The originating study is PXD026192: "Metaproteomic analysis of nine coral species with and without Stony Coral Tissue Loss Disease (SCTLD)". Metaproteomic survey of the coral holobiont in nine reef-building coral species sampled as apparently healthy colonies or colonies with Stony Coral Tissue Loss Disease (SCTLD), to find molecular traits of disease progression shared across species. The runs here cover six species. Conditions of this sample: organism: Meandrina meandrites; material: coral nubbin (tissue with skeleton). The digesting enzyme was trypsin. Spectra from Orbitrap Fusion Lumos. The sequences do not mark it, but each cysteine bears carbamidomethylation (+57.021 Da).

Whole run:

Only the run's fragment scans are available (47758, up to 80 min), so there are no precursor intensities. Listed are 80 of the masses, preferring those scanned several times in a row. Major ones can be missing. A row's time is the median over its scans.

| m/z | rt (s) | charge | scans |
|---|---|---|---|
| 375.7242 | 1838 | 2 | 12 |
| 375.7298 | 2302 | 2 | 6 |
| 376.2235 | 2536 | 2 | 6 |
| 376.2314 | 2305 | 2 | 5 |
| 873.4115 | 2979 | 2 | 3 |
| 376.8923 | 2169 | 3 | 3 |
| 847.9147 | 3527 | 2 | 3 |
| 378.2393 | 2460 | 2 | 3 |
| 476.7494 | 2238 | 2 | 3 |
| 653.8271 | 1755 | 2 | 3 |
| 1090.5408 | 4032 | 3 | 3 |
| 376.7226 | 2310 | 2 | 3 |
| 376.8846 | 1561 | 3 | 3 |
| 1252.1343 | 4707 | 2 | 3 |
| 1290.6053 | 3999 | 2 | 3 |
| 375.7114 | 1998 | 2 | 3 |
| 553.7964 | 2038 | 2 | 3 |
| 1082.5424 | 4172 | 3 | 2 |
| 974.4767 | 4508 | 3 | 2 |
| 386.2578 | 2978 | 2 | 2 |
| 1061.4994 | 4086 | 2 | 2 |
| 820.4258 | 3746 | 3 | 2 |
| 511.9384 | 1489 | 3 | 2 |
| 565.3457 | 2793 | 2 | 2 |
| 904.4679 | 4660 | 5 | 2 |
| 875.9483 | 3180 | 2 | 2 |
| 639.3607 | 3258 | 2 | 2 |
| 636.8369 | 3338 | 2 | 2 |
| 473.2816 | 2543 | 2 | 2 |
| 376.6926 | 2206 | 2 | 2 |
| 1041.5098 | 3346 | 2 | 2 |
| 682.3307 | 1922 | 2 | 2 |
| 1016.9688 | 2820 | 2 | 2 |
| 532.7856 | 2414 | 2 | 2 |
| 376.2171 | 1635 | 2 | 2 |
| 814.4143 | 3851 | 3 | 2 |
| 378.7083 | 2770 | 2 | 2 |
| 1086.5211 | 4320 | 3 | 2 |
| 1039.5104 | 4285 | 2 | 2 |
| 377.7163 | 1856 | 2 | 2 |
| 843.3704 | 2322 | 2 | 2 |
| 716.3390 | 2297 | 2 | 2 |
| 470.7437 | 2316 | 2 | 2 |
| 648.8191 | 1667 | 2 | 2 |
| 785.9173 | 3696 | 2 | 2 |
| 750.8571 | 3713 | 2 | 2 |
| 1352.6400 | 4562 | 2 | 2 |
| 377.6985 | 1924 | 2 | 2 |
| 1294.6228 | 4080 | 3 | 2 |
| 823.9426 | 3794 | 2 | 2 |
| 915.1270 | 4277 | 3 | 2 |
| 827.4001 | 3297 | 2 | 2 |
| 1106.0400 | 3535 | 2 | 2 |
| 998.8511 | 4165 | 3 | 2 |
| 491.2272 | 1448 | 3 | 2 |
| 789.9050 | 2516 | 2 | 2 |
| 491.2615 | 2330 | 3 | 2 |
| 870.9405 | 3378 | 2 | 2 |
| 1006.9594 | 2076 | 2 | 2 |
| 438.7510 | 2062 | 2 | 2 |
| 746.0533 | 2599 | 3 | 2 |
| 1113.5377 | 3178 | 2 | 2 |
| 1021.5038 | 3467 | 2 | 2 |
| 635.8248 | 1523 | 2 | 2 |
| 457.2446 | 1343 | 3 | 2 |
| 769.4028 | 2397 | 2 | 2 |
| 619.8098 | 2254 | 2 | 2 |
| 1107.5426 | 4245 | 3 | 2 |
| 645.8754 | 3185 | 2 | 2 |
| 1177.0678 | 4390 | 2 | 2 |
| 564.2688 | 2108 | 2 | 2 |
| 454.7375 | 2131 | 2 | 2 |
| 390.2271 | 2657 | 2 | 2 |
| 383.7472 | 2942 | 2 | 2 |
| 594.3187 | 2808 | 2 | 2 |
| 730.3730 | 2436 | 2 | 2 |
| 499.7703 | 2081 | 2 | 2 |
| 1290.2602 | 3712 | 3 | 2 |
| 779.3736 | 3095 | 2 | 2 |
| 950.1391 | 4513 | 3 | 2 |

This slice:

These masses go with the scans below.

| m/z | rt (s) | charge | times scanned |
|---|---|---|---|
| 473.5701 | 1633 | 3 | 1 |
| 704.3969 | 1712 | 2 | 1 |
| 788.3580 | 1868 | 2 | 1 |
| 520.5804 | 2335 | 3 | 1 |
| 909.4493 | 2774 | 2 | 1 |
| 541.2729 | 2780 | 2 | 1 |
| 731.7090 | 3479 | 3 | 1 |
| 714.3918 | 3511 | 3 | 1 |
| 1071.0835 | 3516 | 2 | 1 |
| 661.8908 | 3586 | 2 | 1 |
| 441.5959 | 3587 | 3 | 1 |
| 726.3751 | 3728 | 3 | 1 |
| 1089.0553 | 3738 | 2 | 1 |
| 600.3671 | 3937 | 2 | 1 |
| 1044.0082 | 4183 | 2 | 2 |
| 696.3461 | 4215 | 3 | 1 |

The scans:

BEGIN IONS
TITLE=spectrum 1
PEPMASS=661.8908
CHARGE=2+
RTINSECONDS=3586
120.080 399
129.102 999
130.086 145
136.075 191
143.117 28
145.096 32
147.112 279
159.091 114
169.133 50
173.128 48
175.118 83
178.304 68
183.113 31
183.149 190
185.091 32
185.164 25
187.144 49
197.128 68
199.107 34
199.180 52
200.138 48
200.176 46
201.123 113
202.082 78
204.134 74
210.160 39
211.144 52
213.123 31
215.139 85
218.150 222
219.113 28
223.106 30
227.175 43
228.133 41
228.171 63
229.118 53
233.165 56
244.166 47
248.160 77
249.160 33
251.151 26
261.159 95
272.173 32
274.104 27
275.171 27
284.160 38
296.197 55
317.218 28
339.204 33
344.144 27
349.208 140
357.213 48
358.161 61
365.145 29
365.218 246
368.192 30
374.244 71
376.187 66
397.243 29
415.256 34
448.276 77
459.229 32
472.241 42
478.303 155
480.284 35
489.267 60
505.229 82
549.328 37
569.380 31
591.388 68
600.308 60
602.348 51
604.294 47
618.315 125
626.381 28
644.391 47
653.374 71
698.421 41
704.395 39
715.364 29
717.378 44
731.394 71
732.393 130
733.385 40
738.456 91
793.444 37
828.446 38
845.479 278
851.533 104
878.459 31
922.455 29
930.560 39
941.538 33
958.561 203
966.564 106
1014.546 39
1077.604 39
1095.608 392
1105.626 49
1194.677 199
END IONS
Proposed peptides:
- KVEDLFLLFAK, 0.99
Fragment ions: 147.11 y1+ | 218.15 y2+ | 365.22 y3+ | 478.30 y4+ | 591.39 y5+ | 296.20 y5++ | 738.46 y6+ | 851.53 y7+ | 966.56 y8+ | 1095.61 y9+ | 1194.68 y10+ | 228.17 b2+ | 357.21 b3+ | 472.24 b4+ | 732.39 b6+ | 845.48 b7+ | 958.56 b8+ | 1105.63 b9+ | 129.10 y1-H2O+ | 130.09 y1-NH3+ | 200.14 y2-H2O+ | 201.12 y2-NH3+ | 1077.60 y9-H2O+ | 210.16 b2-H2O+ | 211.14 b2-NH3+ | 339.20 b3-H2O+ | 284.16 b5-H2O++ | 715.36 b6-NH3+ | 828.45 b7-NH3+ | 941.54 b8-NH3+ | 200.18 a2+ | 704.40 a6+ | 930.56 a8+ | 653.37 parent-NH3++ | 199.18 int. LL-CO | 219.11 int. FA | 227.18 int. LL | 229.12 int. VE | 233.17 int. LF-CO | 261.16 int. LF | 344.14 int. VED | 358.16 int. EDL | 374.24 int. LFL | 376.19 int. DLF | 505.23 int. EDLF | 120.08 F immonium

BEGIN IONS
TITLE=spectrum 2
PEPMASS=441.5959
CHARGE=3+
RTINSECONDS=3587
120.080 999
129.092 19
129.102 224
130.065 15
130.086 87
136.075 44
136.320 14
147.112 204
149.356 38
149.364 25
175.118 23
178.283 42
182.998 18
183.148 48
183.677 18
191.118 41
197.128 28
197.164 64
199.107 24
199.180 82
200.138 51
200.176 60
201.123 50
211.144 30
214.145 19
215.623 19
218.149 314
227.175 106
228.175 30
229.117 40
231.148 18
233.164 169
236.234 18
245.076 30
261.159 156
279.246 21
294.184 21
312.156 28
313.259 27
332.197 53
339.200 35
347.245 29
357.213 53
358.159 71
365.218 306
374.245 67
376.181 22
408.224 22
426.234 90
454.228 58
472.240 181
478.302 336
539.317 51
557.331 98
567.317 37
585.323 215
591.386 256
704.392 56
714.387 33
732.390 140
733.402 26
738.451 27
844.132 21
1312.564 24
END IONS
The same neutral mass as scan 1, in a different charge state and at about the same time. Shared peaks include that scan's b4+, b6+, y1+, y2+, y3+, y4+, y5+ and y6+.
Proposed peptides:
- KVEDLFLLFAK, 0.99
Fragment ions: 147.11 y1+ | 218.15 y2+ | 365.22 y3+ | 478.30 y4+ | 591.39 y5+ | 738.45 y6+ | 357.21 b3+ | 472.24 b4+ | 585.32 b5+ | 732.39 b6+ | 129.10 y1-H2O+ | 130.09 y1-NH3+ | 200.14 y2-H2O+ | 201.12 y2-NH3+ | 211.14 b2-NH3+ | 339.20 b3-H2O+ | 454.23 b4-H2O+ | 567.32 b5-H2O+ | 714.39 b6-H2O+ | 200.18 a2+ | 557.33 a5+ | 704.39 a6+ | 199.18 int. LL-CO | 227.18 int. LL | 229.12 int. VE | 233.16 int. LF-CO | 245.08 int. ED | 261.16 int. LF | 332.20 int. LFA | 358.16 int. EDL | 374.25 int. LFL | 120.08 F immonium

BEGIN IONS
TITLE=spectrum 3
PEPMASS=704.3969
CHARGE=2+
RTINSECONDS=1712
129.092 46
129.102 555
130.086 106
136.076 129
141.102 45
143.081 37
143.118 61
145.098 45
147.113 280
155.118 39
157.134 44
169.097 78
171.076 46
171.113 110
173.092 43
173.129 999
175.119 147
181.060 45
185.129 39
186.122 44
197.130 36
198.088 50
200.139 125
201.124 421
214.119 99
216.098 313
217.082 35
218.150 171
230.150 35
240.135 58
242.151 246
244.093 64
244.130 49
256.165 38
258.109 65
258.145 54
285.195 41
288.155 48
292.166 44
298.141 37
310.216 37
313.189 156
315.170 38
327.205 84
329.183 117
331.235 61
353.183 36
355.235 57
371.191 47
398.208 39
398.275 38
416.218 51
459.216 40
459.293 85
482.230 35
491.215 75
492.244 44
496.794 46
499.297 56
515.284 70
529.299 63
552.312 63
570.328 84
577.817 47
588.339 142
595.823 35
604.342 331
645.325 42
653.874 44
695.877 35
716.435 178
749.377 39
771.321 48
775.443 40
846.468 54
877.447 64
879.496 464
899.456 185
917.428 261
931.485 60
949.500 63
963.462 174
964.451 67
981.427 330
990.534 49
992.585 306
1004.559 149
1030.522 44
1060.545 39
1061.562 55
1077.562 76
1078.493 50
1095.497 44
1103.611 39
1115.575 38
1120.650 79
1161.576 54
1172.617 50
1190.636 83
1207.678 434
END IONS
Proposed peptides:
- TVSQLYKEQLAK, 0.99
Fragment ions: 147.11 y1+ | 218.15 y2+ | 331.24 y3+ | 459.29 y4+ | 588.34 y5+ | 716.44 y6+ | 879.50 y7+ | 992.59 y8+ | 496.79 y8++ | 1120.65 y9+ | 1207.68 y10+ | 604.34 y10++ | 653.87 y11++ | 201.12 b2+ | 288.16 b3+ | 416.22 b4+ | 529.30 b5+ | 949.50 b8+ | 1077.56 b9+ | 1190.64 b10+ | 595.82 b10++ | 129.10 y1-H2O+ | 130.09 y1-NH3+ | 200.14 y2-H2O+ | 570.33 y5-H2O+ | 1103.61 y9-NH3+ | 552.31 y9-NH3++ | 398.21 b4-H2O+ | 931.49 b8-H2O+ | 1060.55 b9-NH3+ | 1172.62 b10-H2O+ | 173.13 a2+ | 695.88 parent-NH3++ | 157.13 int. LA-CO | 185.13 int. LA | 198.09 int. SQ-H2O | 216.10 int. SQ | 230.15 int. KE-CO | 240.14 int. KE-H2O | 242.15 int. QL | 258.11 int. EQ | 258.15 int. KE | 292.17 int. YK | 313.19 int. QLA | 315.17 int. VSQ | 329.18 int. SQL | 353.18 int. EQL-H2O | 371.19 int. EQL | 492.24 int. SQLY | 136.08 Y immonium

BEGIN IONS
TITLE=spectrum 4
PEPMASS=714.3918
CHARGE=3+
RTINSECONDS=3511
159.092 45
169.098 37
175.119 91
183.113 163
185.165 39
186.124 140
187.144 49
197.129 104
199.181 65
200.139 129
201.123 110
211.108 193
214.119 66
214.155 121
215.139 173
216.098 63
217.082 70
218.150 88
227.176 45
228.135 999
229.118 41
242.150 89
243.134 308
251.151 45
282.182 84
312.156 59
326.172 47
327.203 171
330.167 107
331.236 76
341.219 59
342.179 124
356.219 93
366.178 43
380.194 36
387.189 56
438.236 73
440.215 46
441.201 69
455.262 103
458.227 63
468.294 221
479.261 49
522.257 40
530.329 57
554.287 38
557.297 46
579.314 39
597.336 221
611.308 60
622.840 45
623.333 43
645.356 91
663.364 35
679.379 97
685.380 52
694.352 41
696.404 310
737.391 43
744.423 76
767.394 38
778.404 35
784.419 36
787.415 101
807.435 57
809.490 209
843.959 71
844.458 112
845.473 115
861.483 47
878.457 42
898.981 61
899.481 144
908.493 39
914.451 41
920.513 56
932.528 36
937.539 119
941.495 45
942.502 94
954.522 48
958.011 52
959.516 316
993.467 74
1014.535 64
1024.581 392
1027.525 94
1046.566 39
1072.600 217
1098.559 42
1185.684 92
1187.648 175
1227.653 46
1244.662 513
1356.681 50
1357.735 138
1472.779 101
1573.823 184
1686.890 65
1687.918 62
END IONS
Proposed peptides:
- LNVQITDLGYSQIVEHLAK, 0.99
Fragment ions: 218.15 y2+ | 331.24 y3+ | 468.29 y4+ | 597.34 y5+ | 696.40 y6+ | 809.49 y7+ | 937.54 y8+ | 1024.58 y9+ | 1187.65 y10+ | 1244.66 y11+ | 622.84 y11++ | 1357.74 y12+ | 679.38 y12++ | 1472.78 y13+ | 1573.82 y14+ | 787.42 y14++ | 843.96 y15++ | 1014.54 y18++ | 228.14 b2+ | 327.20 b3+ | 455.26 b4+ | 784.42 b7+ | 954.52 b9+ | 201.12 y2-NH3+ | 920.51 y8-NH3+ | 778.40 y14-H2O++ | 898.98 y16-H2O++ | 899.48 y16-NH3++ | 211.11 b2-NH3+ | 438.24 b4-NH3+ | 767.39 b7-NH3+ | 200.14 a2+ | 186.12 int. NV-CO | 187.14 int. IT-CO | 197.13 int. IT-H2O | 214.12 int. NV | 214.16 int. QI-CO | 215.14 int. IT | 216.10 int. SQ | 217.08 int. TD | 229.12 int. DL | 242.15 int. QI | 251.15 int. HL | 312.16 int. ITD-H2O | 330.17 int. ITD | 341.22 int. VQI | 342.18 int. NVQ | 366.18 int. VEH | 380.19 int. EHL | 387.19 int. TDLG | 458.23 int. QITD | 479.26 int. IVEH | 844.46 y15++ isotope

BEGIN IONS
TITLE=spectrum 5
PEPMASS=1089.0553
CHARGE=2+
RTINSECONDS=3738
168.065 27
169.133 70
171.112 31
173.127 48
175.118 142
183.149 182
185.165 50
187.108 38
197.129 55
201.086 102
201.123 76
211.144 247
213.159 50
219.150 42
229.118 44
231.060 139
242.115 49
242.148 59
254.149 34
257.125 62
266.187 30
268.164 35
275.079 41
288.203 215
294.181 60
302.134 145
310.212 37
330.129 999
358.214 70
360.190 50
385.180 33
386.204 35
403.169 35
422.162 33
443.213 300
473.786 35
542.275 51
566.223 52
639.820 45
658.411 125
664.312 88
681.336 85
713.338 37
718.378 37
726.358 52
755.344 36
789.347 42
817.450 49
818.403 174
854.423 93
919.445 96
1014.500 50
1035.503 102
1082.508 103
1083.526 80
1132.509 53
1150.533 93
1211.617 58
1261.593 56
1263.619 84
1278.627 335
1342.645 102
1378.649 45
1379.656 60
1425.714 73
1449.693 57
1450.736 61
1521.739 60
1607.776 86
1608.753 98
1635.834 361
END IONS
Proposed peptides:
- DDVIVPLFPVYTHQQMFK, 0.99
Fragment ions: 294.18 y2+ | 681.34 y5+ | 818.40 y6+ | 919.45 y7+ | 1082.51 y8+ | 1278.63 y10+ | 639.82 y10++ | 1425.71 y11+ | 1635.83 y13+ | 231.06 b2+ | 330.13 b3+ | 443.21 b4+ | 542.28 b5+ | 664.31 y5-NH3+ | 1261.59 y10-NH3+ | 1521.74 y12-NH3+ | 302.13 a3+ | 169.13 int. VP-CO | 183.15 int. PL-CO | 185.17 int. VI-CO | 197.13 int. VP | 211.14 int. PL | 213.16 int. VI | 257.13 int. QQ | 310.21 int. IVP | 358.21 int. PLF | 360.19 int. PVY | 726.36 int. PVYTHQ

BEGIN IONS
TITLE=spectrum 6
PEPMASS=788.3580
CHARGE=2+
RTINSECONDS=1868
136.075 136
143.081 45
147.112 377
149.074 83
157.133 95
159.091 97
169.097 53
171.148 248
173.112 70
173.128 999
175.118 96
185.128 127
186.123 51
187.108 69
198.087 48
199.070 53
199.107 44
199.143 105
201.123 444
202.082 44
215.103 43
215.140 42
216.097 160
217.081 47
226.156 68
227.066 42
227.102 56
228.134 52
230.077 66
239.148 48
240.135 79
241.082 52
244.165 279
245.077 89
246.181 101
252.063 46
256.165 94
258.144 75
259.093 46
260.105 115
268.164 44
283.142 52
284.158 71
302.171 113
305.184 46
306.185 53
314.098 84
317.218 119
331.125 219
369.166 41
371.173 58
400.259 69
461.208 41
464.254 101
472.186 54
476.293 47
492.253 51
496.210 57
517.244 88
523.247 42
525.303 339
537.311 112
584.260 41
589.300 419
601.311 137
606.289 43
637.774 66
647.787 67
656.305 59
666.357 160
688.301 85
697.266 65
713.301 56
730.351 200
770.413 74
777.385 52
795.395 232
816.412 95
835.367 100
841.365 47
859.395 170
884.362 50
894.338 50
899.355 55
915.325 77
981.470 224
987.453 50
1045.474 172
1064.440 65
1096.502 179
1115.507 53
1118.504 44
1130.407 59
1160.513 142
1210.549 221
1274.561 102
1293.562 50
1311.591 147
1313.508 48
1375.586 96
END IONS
Proposed peptides:
- SLTNDWEEHM(ox)AVK, 0.99
Fragment ions: 147.11 y1+ | 246.18 y2+ | 317.22 y3+ | 464.25 y4+ | 601.31 y5+ | 730.35 y6+ | 859.40 y7+ | 1045.47 y8+ | 523.25 y8++ | 1160.51 y9+ | 1274.56 y10+ | 637.77 y10++ | 1375.59 y11+ | 688.30 y11++ | 201.12 b2+ | 302.17 b3+ | 537.31 y5-CH4SO+ | 666.36 y6-CH4SO+ | 795.40 y7-CH4SO+ | 981.47 y8-CH4SO+ | 1096.50 y9-CH4SO+ | 1210.55 y10-CH4SO+ | 1311.59 y11-CH4SO+ | 656.31 y11-CH4SO++ | 284.16 b3-H2O+ | 1313.51 b11-NH3+ | 173.13 a2+ | 331.13 int. TND | 159.09 W immonium

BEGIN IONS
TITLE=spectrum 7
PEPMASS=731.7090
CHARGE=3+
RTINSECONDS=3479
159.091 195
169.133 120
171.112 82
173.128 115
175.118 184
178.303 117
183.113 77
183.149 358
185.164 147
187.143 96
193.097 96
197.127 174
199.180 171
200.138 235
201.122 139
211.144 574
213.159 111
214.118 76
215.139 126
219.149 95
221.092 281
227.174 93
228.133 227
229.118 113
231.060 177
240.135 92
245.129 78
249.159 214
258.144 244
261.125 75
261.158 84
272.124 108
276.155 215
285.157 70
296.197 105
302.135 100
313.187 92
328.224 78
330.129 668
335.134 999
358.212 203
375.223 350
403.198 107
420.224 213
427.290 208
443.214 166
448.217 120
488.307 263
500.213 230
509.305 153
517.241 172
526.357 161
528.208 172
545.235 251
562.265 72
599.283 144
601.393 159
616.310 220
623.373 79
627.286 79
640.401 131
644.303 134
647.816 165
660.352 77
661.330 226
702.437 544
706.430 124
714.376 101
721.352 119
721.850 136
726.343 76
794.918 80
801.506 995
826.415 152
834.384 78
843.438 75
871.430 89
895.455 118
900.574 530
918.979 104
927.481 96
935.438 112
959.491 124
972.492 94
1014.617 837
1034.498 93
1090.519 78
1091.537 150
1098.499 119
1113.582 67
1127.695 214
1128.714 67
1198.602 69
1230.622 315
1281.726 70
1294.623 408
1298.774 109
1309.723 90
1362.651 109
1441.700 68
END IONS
Relative to scan 5, the neutral mass is about 16.01 Da heavier. Recurring here: scan 5's b2+, b3+ and b4+. Shifted by that mass, divided by the ion's charge: scan 5's y7+ to 935.44, y8+ to 1098.50, y10+ to 1294.62, y10++ to 647.82, y11+ to 1441.70.
Proposed peptides:
- DDVIVPLFPVYTHQQM(ox)FK, 0.90
Fragment ions: 834.38 y6+ | 935.44 y7+ | 1098.50 y8+ | 599.28 y9++ | 1294.62 y10+ | 647.82 y10++ | 1441.70 y11+ | 721.35 y11++ | 826.42 y13++ | 231.06 b2+ | 330.13 b3+ | 443.21 b4+ | 1034.50 y8-CH4SO+ | 1230.62 y10-CH4SO+ | 302.14 a3+ | 721.85 y11++ isotope

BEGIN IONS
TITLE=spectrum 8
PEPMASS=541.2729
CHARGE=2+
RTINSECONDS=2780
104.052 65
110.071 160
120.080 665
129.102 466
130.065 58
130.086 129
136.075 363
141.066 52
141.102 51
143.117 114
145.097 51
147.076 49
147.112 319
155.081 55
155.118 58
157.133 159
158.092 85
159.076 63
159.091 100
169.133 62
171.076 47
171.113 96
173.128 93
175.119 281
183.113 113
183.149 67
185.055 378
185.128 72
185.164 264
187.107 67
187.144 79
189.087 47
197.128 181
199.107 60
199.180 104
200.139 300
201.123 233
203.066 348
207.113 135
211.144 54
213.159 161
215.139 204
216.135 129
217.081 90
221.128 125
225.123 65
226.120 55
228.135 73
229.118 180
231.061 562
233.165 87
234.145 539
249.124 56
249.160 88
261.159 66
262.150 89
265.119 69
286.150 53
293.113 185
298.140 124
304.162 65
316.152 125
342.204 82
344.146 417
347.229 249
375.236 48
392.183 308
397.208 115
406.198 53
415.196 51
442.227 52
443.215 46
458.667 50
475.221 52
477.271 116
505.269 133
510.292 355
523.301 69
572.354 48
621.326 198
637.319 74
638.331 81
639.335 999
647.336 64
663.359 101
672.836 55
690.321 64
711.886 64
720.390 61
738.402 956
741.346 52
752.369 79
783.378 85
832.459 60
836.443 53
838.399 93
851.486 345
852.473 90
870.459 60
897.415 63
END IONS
Proposed peptides:
- DDLVEYISK, 0.99
Fragment ions: 147.11 y1+ | 234.15 y2+ | 347.23 y3+ | 510.29 y4+ | 639.34 y5+ | 738.40 y6+ | 851.49 y7+ | 231.06 b2+ | 344.15 b3+ | 443.22 b4+ | 129.10 y1-H2O+ | 130.09 y1-NH3+ | 216.14 y2-H2O+ | 621.33 y5-H2O+ | 720.39 y6-H2O+ | 203.07 a2+ | 316.15 a3+ | 173.13 int. IS-CO | 183.11 int. IS-H2O | 185.16 int. LV-CO | 201.12 int. IS | 213.16 int. LV | 229.12 int. DL | 265.12 int. EY-CO | 293.11 int. EY | 342.20 int. LVE | 392.18 int. VEY | 406.20 int. EYI | 505.27 int. LVEY | 136.08 Y immonium

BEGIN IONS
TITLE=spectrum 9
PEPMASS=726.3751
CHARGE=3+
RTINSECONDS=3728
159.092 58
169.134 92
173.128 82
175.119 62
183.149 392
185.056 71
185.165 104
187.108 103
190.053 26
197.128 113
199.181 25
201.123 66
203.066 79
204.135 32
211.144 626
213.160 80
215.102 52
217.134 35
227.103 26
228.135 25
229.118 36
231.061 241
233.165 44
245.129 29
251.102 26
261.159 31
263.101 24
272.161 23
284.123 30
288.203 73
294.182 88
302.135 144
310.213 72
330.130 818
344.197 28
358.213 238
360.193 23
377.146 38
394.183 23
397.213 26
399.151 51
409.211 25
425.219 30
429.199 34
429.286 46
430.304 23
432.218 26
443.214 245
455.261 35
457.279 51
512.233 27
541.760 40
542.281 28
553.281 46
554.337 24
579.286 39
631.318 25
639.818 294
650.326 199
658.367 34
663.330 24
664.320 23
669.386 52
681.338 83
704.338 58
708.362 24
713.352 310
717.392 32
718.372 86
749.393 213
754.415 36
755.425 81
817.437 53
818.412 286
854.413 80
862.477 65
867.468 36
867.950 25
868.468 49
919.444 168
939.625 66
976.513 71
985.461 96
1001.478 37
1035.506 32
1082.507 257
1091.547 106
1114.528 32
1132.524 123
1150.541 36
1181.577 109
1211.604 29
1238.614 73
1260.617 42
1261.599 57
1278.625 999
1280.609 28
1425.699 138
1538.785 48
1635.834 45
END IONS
Same neutral mass as scan 5, at another charge and at about the same time. The peaks in common include that scan's y2+, y5+, y7+, y8+, y10+, y10++, y11+ and y13+.
Proposed peptides:
- DDVIVPLFPVYTHQQMFK, 0.99
Fragment ions: 294.18 y2+ | 425.22 y3+ | 553.28 y4+ | 681.34 y5+ | 919.44 y7+ | 1082.51 y8+ | 541.76 y8++ | 1181.58 y9+ | 1278.63 y10+ | 639.82 y10++ | 1425.70 y11+ | 713.35 y11++ | 1538.79 y12+ | 1635.83 y13+ | 867.95 y14++ | 231.06 b2+ | 330.13 b3+ | 443.21 b4+ | 542.28 b5+ | 1260.62 y10-H2O+ | 1261.60 y10-NH3+ | 203.07 a2+ | 302.14 a3+ | 169.13 int. VP-CO | 183.15 int. PL-CO | 185.17 int. VI-CO | 187.11 int. DV-CO | 197.13 int. VP | 211.14 int. PL | 213.16 int. VI | 215.10 int. DV | 217.13 int. FP-CO | 233.17 int. LF-CO | 245.13 int. FP | 261.16 int. LF | 310.21 int. IVP | 344.20 int. FPV | 358.21 int. PLF | 360.19 int. PVY | 394.18 int. HQQ | 455.26 int. PLFP | 457.28 int. VPLF | 554.34 int. PLFPV | 717.39 int. PLFPVY

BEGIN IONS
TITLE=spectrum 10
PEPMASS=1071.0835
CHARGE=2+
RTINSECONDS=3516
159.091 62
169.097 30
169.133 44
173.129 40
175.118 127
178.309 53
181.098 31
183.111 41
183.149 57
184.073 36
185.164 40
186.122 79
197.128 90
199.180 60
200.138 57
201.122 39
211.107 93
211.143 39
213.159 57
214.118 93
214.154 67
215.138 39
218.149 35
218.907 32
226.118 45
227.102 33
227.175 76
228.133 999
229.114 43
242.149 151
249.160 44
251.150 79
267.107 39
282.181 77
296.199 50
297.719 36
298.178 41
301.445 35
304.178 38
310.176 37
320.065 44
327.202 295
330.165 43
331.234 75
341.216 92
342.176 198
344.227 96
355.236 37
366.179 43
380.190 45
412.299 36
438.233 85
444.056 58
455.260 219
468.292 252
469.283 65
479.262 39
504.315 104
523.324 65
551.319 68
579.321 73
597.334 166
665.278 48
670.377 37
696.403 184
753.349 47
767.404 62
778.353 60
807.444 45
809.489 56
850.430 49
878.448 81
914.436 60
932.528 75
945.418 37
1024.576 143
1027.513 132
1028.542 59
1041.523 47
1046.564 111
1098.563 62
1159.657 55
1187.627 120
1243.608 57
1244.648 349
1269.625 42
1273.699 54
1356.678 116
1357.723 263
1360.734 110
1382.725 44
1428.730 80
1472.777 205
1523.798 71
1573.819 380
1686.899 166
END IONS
Same neutral mass as scan 4, at another charge and at about the same time. Recurring here: scan 4's y5+, y6+, y7+, y9+, y10+, y11+, y13+ and y14+.
Proposed peptides:
- LNVQITDLGYSQIVEHLAK, 0.99
Fragment ions: 218.15 y2+ | 331.23 y3+ | 468.29 y4+ | 597.33 y5+ | 696.40 y6+ | 809.49 y7+ | 1024.58 y9+ | 1187.63 y10+ | 1244.65 y11+ | 1472.78 y13+ | 1573.82 y14+ | 1686.90 y15+ | 228.13 b2+ | 327.20 b3+ | 455.26 b4+ | 201.12 y2-NH3+ | 579.32 y5-H2O+ | 670.38 y12-H2O++ | 211.11 b2-NH3+ | 310.18 b3-NH3+ | 438.23 b4-NH3+ | 551.32 b5-NH3+ | 1428.73 b13-NH3+ | 200.14 a2+ | 185.16 int. IV-CO | 186.12 int. NV-CO | 197.13 int. IT-H2O | 213.16 int. IV | 214.12 int. NV | 214.15 int. QI-CO | 215.14 int. IT | 242.15 int. QI | 251.15 int. HL | 267.11 int. EH | 330.17 int. ITD | 341.22 int. VQI | 342.18 int. NVQ | 366.18 int. VEH | 380.19 int. EHL | 479.26 int. IVEH

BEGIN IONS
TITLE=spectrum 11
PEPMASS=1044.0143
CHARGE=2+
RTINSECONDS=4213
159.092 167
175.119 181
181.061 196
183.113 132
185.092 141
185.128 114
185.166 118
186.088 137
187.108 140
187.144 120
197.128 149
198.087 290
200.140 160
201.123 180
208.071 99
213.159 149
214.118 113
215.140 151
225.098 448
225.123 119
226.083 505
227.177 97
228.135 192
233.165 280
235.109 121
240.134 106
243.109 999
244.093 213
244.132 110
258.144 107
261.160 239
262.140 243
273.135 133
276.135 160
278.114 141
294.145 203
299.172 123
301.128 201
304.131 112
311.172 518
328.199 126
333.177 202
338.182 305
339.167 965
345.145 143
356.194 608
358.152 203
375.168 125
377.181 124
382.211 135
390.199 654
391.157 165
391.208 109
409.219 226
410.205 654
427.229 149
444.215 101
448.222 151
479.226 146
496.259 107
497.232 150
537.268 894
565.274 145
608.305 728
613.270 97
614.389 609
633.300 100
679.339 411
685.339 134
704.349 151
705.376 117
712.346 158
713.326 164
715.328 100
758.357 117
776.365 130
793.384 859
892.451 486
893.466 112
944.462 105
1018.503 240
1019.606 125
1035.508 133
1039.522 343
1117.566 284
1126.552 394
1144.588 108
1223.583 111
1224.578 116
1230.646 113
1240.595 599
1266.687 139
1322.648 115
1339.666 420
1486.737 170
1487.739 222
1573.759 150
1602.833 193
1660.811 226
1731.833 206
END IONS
Proposed peptides:
- QNLASSFVNSFVNAAFGADK, 0.99
Fragment ions: 262.14 y2+ | 333.18 y3+ | 390.20 y4+ | 537.27 y5+ | 608.31 y6+ | 679.34 y7+ | 793.38 y8+ | 892.45 y9+ | 1039.52 y10+ | 1126.55 y11+ | 1240.60 y12+ | 1339.67 y13+ | 1486.74 y14+ | 1573.76 y15+ | 1660.81 y16+ | 1731.83 y17+ | 243.11 b2+ | 356.19 b3+ | 427.23 b4+ | 244.13 y2-H2O+ | 776.37 y8-NH3+ | 1322.65 y13-NH3+ | 225.10 b2-H2O+ | 226.08 b2-NH3+ | 338.18 b3-H2O+ | 339.17 b3-NH3+ | 409.22 b4-H2O+ | 410.21 b4-NH3+ | 497.23 b5-NH3+ | 328.20 a3+ | 1035.51 parent-NH3++ | 185.13 int. LA | 186.09 int. NA | 200.14 int. NL-CO | 214.12 int. VN | 228.14 int. NL | 235.11 int. SF | 244.09 int. GAD | 276.14 int. AFG | 299.17 int. NLA | 448.22 int. SFVN | 1487.74 y14+ isotope

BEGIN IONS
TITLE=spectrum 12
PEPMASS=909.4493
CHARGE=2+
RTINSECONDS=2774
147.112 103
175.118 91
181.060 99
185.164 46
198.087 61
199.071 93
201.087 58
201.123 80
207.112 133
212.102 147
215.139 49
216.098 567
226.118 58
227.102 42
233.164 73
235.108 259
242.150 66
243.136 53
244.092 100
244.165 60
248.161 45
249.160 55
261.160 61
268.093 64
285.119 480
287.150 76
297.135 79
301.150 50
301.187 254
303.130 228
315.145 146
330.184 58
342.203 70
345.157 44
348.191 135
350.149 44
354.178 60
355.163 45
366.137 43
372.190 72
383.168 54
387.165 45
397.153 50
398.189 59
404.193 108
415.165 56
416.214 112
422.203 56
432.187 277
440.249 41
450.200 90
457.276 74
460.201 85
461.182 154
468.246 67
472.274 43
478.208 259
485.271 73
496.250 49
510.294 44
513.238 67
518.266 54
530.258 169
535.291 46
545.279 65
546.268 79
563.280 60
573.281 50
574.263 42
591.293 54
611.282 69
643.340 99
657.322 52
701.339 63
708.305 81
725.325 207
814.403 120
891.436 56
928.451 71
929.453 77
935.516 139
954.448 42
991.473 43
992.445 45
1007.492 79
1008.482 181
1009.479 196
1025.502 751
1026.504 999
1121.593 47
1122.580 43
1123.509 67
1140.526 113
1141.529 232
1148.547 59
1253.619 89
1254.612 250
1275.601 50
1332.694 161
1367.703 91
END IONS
Proposed peptides:
- TQSFVLDPNGNLNDGPK via the M+2 peak, 0.99
Fragment ions: 147.11 y1+ | 244.17 y2+ | 301.19 y3+ | 416.21 y4+ | 530.26 y5+ | 643.34 y6+ | 814.40 y8+ | 928.45 y9+ | 1025.50 y10+ | 1140.53 y11+ | 1253.62 y12+ | 563.28 b5+ | 1007.49 y10-H2O+ | 1008.48 y10-NH3+ | 1123.51 y11-NH3+ | 212.10 b2-H2O+ | 535.29 a5+ | 383.17 int. PNGN | 496.25 int. PNGNL | 929.45 y9+ isotope | 1009.48 y10-NH3+ isotope | 1026.50 y10+ isotope | 1141.53 y11+ isotope | 1254.61 y12+ isotope

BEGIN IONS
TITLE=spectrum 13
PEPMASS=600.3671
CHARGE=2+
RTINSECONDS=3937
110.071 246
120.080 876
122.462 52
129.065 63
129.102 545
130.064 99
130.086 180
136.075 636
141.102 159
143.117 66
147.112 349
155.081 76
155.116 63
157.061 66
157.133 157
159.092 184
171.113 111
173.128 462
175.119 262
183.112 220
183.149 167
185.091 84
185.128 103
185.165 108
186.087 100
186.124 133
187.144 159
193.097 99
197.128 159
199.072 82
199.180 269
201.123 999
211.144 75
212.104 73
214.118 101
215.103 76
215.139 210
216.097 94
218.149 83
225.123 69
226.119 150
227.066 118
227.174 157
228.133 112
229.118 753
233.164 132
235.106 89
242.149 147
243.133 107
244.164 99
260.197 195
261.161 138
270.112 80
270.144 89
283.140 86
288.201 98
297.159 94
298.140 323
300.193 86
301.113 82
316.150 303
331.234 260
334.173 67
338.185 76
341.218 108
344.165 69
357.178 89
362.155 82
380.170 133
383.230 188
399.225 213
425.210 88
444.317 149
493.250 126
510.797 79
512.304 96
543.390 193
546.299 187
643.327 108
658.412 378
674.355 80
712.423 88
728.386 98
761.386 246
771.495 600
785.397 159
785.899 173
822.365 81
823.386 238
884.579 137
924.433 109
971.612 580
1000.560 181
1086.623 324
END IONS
Proposed peptides:
- IN(deam)SLLDVLAIK, 0.99
Fragment ions: 147.11 y1+ | 260.20 y2+ | 331.23 y3+ | 444.32 y4+ | 543.39 y5+ | 658.41 y6+ | 771.50 y7+ | 884.58 y8+ | 971.61 y9+ | 229.12 b2+ | 316.15 b3+ | 129.10 y1-H2O+ | 130.09 y1-NH3+ | 298.14 b3-H2O+ | 201.12 a2+ | 399.23 int. DVLA

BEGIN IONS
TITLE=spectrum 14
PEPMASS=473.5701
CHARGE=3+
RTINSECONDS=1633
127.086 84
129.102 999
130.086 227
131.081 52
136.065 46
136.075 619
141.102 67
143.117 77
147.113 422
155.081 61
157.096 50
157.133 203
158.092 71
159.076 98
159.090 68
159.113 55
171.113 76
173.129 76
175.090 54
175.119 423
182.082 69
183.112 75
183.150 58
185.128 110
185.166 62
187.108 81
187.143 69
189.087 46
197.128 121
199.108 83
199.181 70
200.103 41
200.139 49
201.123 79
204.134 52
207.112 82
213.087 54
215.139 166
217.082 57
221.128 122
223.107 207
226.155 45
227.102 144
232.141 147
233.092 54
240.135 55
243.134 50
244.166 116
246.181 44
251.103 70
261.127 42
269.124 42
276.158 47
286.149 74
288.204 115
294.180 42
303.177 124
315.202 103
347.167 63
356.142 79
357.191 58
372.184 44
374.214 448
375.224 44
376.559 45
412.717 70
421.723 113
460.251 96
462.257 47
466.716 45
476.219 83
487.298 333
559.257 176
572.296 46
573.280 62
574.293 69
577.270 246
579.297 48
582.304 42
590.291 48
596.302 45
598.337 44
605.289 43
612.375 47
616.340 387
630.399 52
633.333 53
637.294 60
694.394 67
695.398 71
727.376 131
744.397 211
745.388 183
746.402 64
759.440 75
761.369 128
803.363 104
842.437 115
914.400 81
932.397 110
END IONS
Proposed peptides:
- KSEMTPEELAQR, 0.99
Fragment ions: 175.12 y1+ | 303.18 y2+ | 374.21 y3+ | 487.30 y4+ | 616.34 y5+ | 745.39 y6+ | 842.44 y7+ | 421.72 y7++ | 476.22 b4+ | 577.27 b5+ | 803.36 b7+ | 932.40 b8+ | 158.09 y1-NH3+ | 286.15 y2-NH3+ | 357.19 y3-NH3+ | 598.34 y5-H2O+ | 727.38 y6-H2O+ | 412.72 y7-H2O++ | 637.29 y11-NH3++ | 199.11 b2-NH3+ | 559.26 b5-H2O+ | 914.40 b8-H2O+

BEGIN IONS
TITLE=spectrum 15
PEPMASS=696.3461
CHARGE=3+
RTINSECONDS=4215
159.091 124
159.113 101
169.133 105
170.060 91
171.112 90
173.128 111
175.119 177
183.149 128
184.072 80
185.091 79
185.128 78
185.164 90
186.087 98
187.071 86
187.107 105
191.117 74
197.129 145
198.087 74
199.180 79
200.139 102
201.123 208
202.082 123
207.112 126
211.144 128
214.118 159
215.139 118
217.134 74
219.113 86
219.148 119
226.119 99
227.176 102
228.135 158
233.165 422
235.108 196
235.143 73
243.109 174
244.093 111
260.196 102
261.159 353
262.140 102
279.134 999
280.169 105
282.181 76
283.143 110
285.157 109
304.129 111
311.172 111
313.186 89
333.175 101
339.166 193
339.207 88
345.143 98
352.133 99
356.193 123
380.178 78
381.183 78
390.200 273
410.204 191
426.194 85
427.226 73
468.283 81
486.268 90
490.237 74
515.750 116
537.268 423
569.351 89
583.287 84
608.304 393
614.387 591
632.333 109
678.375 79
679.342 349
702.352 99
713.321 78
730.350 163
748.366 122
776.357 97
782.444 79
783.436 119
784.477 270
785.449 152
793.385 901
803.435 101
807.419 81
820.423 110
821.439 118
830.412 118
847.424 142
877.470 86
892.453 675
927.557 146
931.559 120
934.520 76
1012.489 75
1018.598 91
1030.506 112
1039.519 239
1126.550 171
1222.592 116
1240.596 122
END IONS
Same neutral mass as scan 11, in a different charge state and at about the same time. The peaks in common include that scan's y5+, y6+, y7+, y8+, y9+, y10+, y11+ and y12+.
Proposed peptides:
- QNLASSFVNSFVNAAFGADK, 0.99
Fragment ions: 262.14 y2+ | 333.18 y3+ | 390.20 y4+ | 537.27 y5+ | 608.30 y6+ | 679.34 y7+ | 793.39 y8+ | 892.45 y9+ | 1039.52 y10+ | 1126.55 y11+ | 1240.60 y12+ | 243.11 b2+ | 356.19 b3+ | 427.23 b4+ | 748.37 b7+ | 847.42 b8+ | 776.36 y8-NH3+ | 1222.59 y12-H2O+ | 339.17 b3-NH3+ | 410.20 b4-NH3+ | 583.29 b6-H2O+ | 730.35 b7-H2O+ | 830.41 b8-NH3+ | 244.09 int. GAD | 285.16 int. VNA

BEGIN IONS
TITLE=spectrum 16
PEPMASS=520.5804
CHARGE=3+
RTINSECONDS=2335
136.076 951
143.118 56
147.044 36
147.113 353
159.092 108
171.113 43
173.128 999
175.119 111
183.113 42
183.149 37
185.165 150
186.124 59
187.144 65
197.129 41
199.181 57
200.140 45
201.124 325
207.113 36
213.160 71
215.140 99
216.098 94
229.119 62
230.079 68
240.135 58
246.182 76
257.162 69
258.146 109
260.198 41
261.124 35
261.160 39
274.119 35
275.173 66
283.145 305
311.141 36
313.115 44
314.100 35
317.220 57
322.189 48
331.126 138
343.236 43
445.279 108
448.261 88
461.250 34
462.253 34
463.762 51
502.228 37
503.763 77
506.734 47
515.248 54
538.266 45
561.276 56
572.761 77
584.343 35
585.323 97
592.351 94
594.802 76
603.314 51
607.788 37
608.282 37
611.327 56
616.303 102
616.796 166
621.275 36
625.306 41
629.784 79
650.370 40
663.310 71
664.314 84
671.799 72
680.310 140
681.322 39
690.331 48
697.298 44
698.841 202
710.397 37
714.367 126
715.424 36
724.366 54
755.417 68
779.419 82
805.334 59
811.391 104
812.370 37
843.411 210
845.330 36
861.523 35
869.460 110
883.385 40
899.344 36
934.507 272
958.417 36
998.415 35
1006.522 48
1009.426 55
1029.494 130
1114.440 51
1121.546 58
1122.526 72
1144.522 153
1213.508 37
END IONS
Relative to scan 6, the neutral mass is about 15.98 Da lighter. Recurring here: scan 6's b2+, y1+, y2+ and y3+. Moved by the same mass: that scan's y4+ to 448.26, y5+ to 585.32, y6+ to 714.37, y7+ to 843.41, y8+ to 1029.49.
Proposed peptides:
- SLTNDWEEHMAVK, 0.90
Fragment ions: 147.11 y1+ | 246.18 y2+ | 317.22 y3+ | 448.26 y4+ | 585.32 y5+ | 714.37 y6+ | 843.41 y7+ | 1029.49 y8+ | 515.25 y8++ | 1144.52 y9+ | 572.76 y9++ | 629.78 y10++ | 680.31 y11++ | 201.12 b2+ | 506.73 y8-NH3++ | 621.28 y10-NH3++ | 671.80 y11-NH3++ | 183.11 b2-H2O+ | 173.13 a2+ | 313.12 int. TND-H2O | 331.13 int. TND | 159.09 W immonium

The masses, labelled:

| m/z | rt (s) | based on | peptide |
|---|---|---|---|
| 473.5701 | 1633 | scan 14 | KSEMTPEELAQR |
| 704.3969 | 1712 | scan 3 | TVSQLYKEQLAK |
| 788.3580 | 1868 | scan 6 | SLTNDWEEHM(ox)AVK |
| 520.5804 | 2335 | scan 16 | SLTNDWEEHMAVK |
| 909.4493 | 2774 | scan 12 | TQSFVLDPNGNLNDGPK via the M+2 peak |
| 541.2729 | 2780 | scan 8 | DDLVEYISK |
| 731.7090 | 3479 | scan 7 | DDVIVPLFPVYTHQQM(ox)FK |
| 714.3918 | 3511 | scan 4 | LNVQITDLGYSQIVEHLAK |
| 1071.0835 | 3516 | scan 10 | LNVQITDLGYSQIVEHLAK |
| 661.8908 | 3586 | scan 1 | KVEDLFLLFAK |
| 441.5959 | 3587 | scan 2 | KVEDLFLLFAK |
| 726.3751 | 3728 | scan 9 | DDVIVPLFPVYTHQQMFK |
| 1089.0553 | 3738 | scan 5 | DDVIVPLFPVYTHQQMFK |
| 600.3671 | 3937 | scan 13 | IN(deam)SLLDVLAIK |
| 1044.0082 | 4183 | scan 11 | QNLASSFVNSFVNAAFGADK |
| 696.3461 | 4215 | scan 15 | QNLASSFVNSFVNAAFGADK |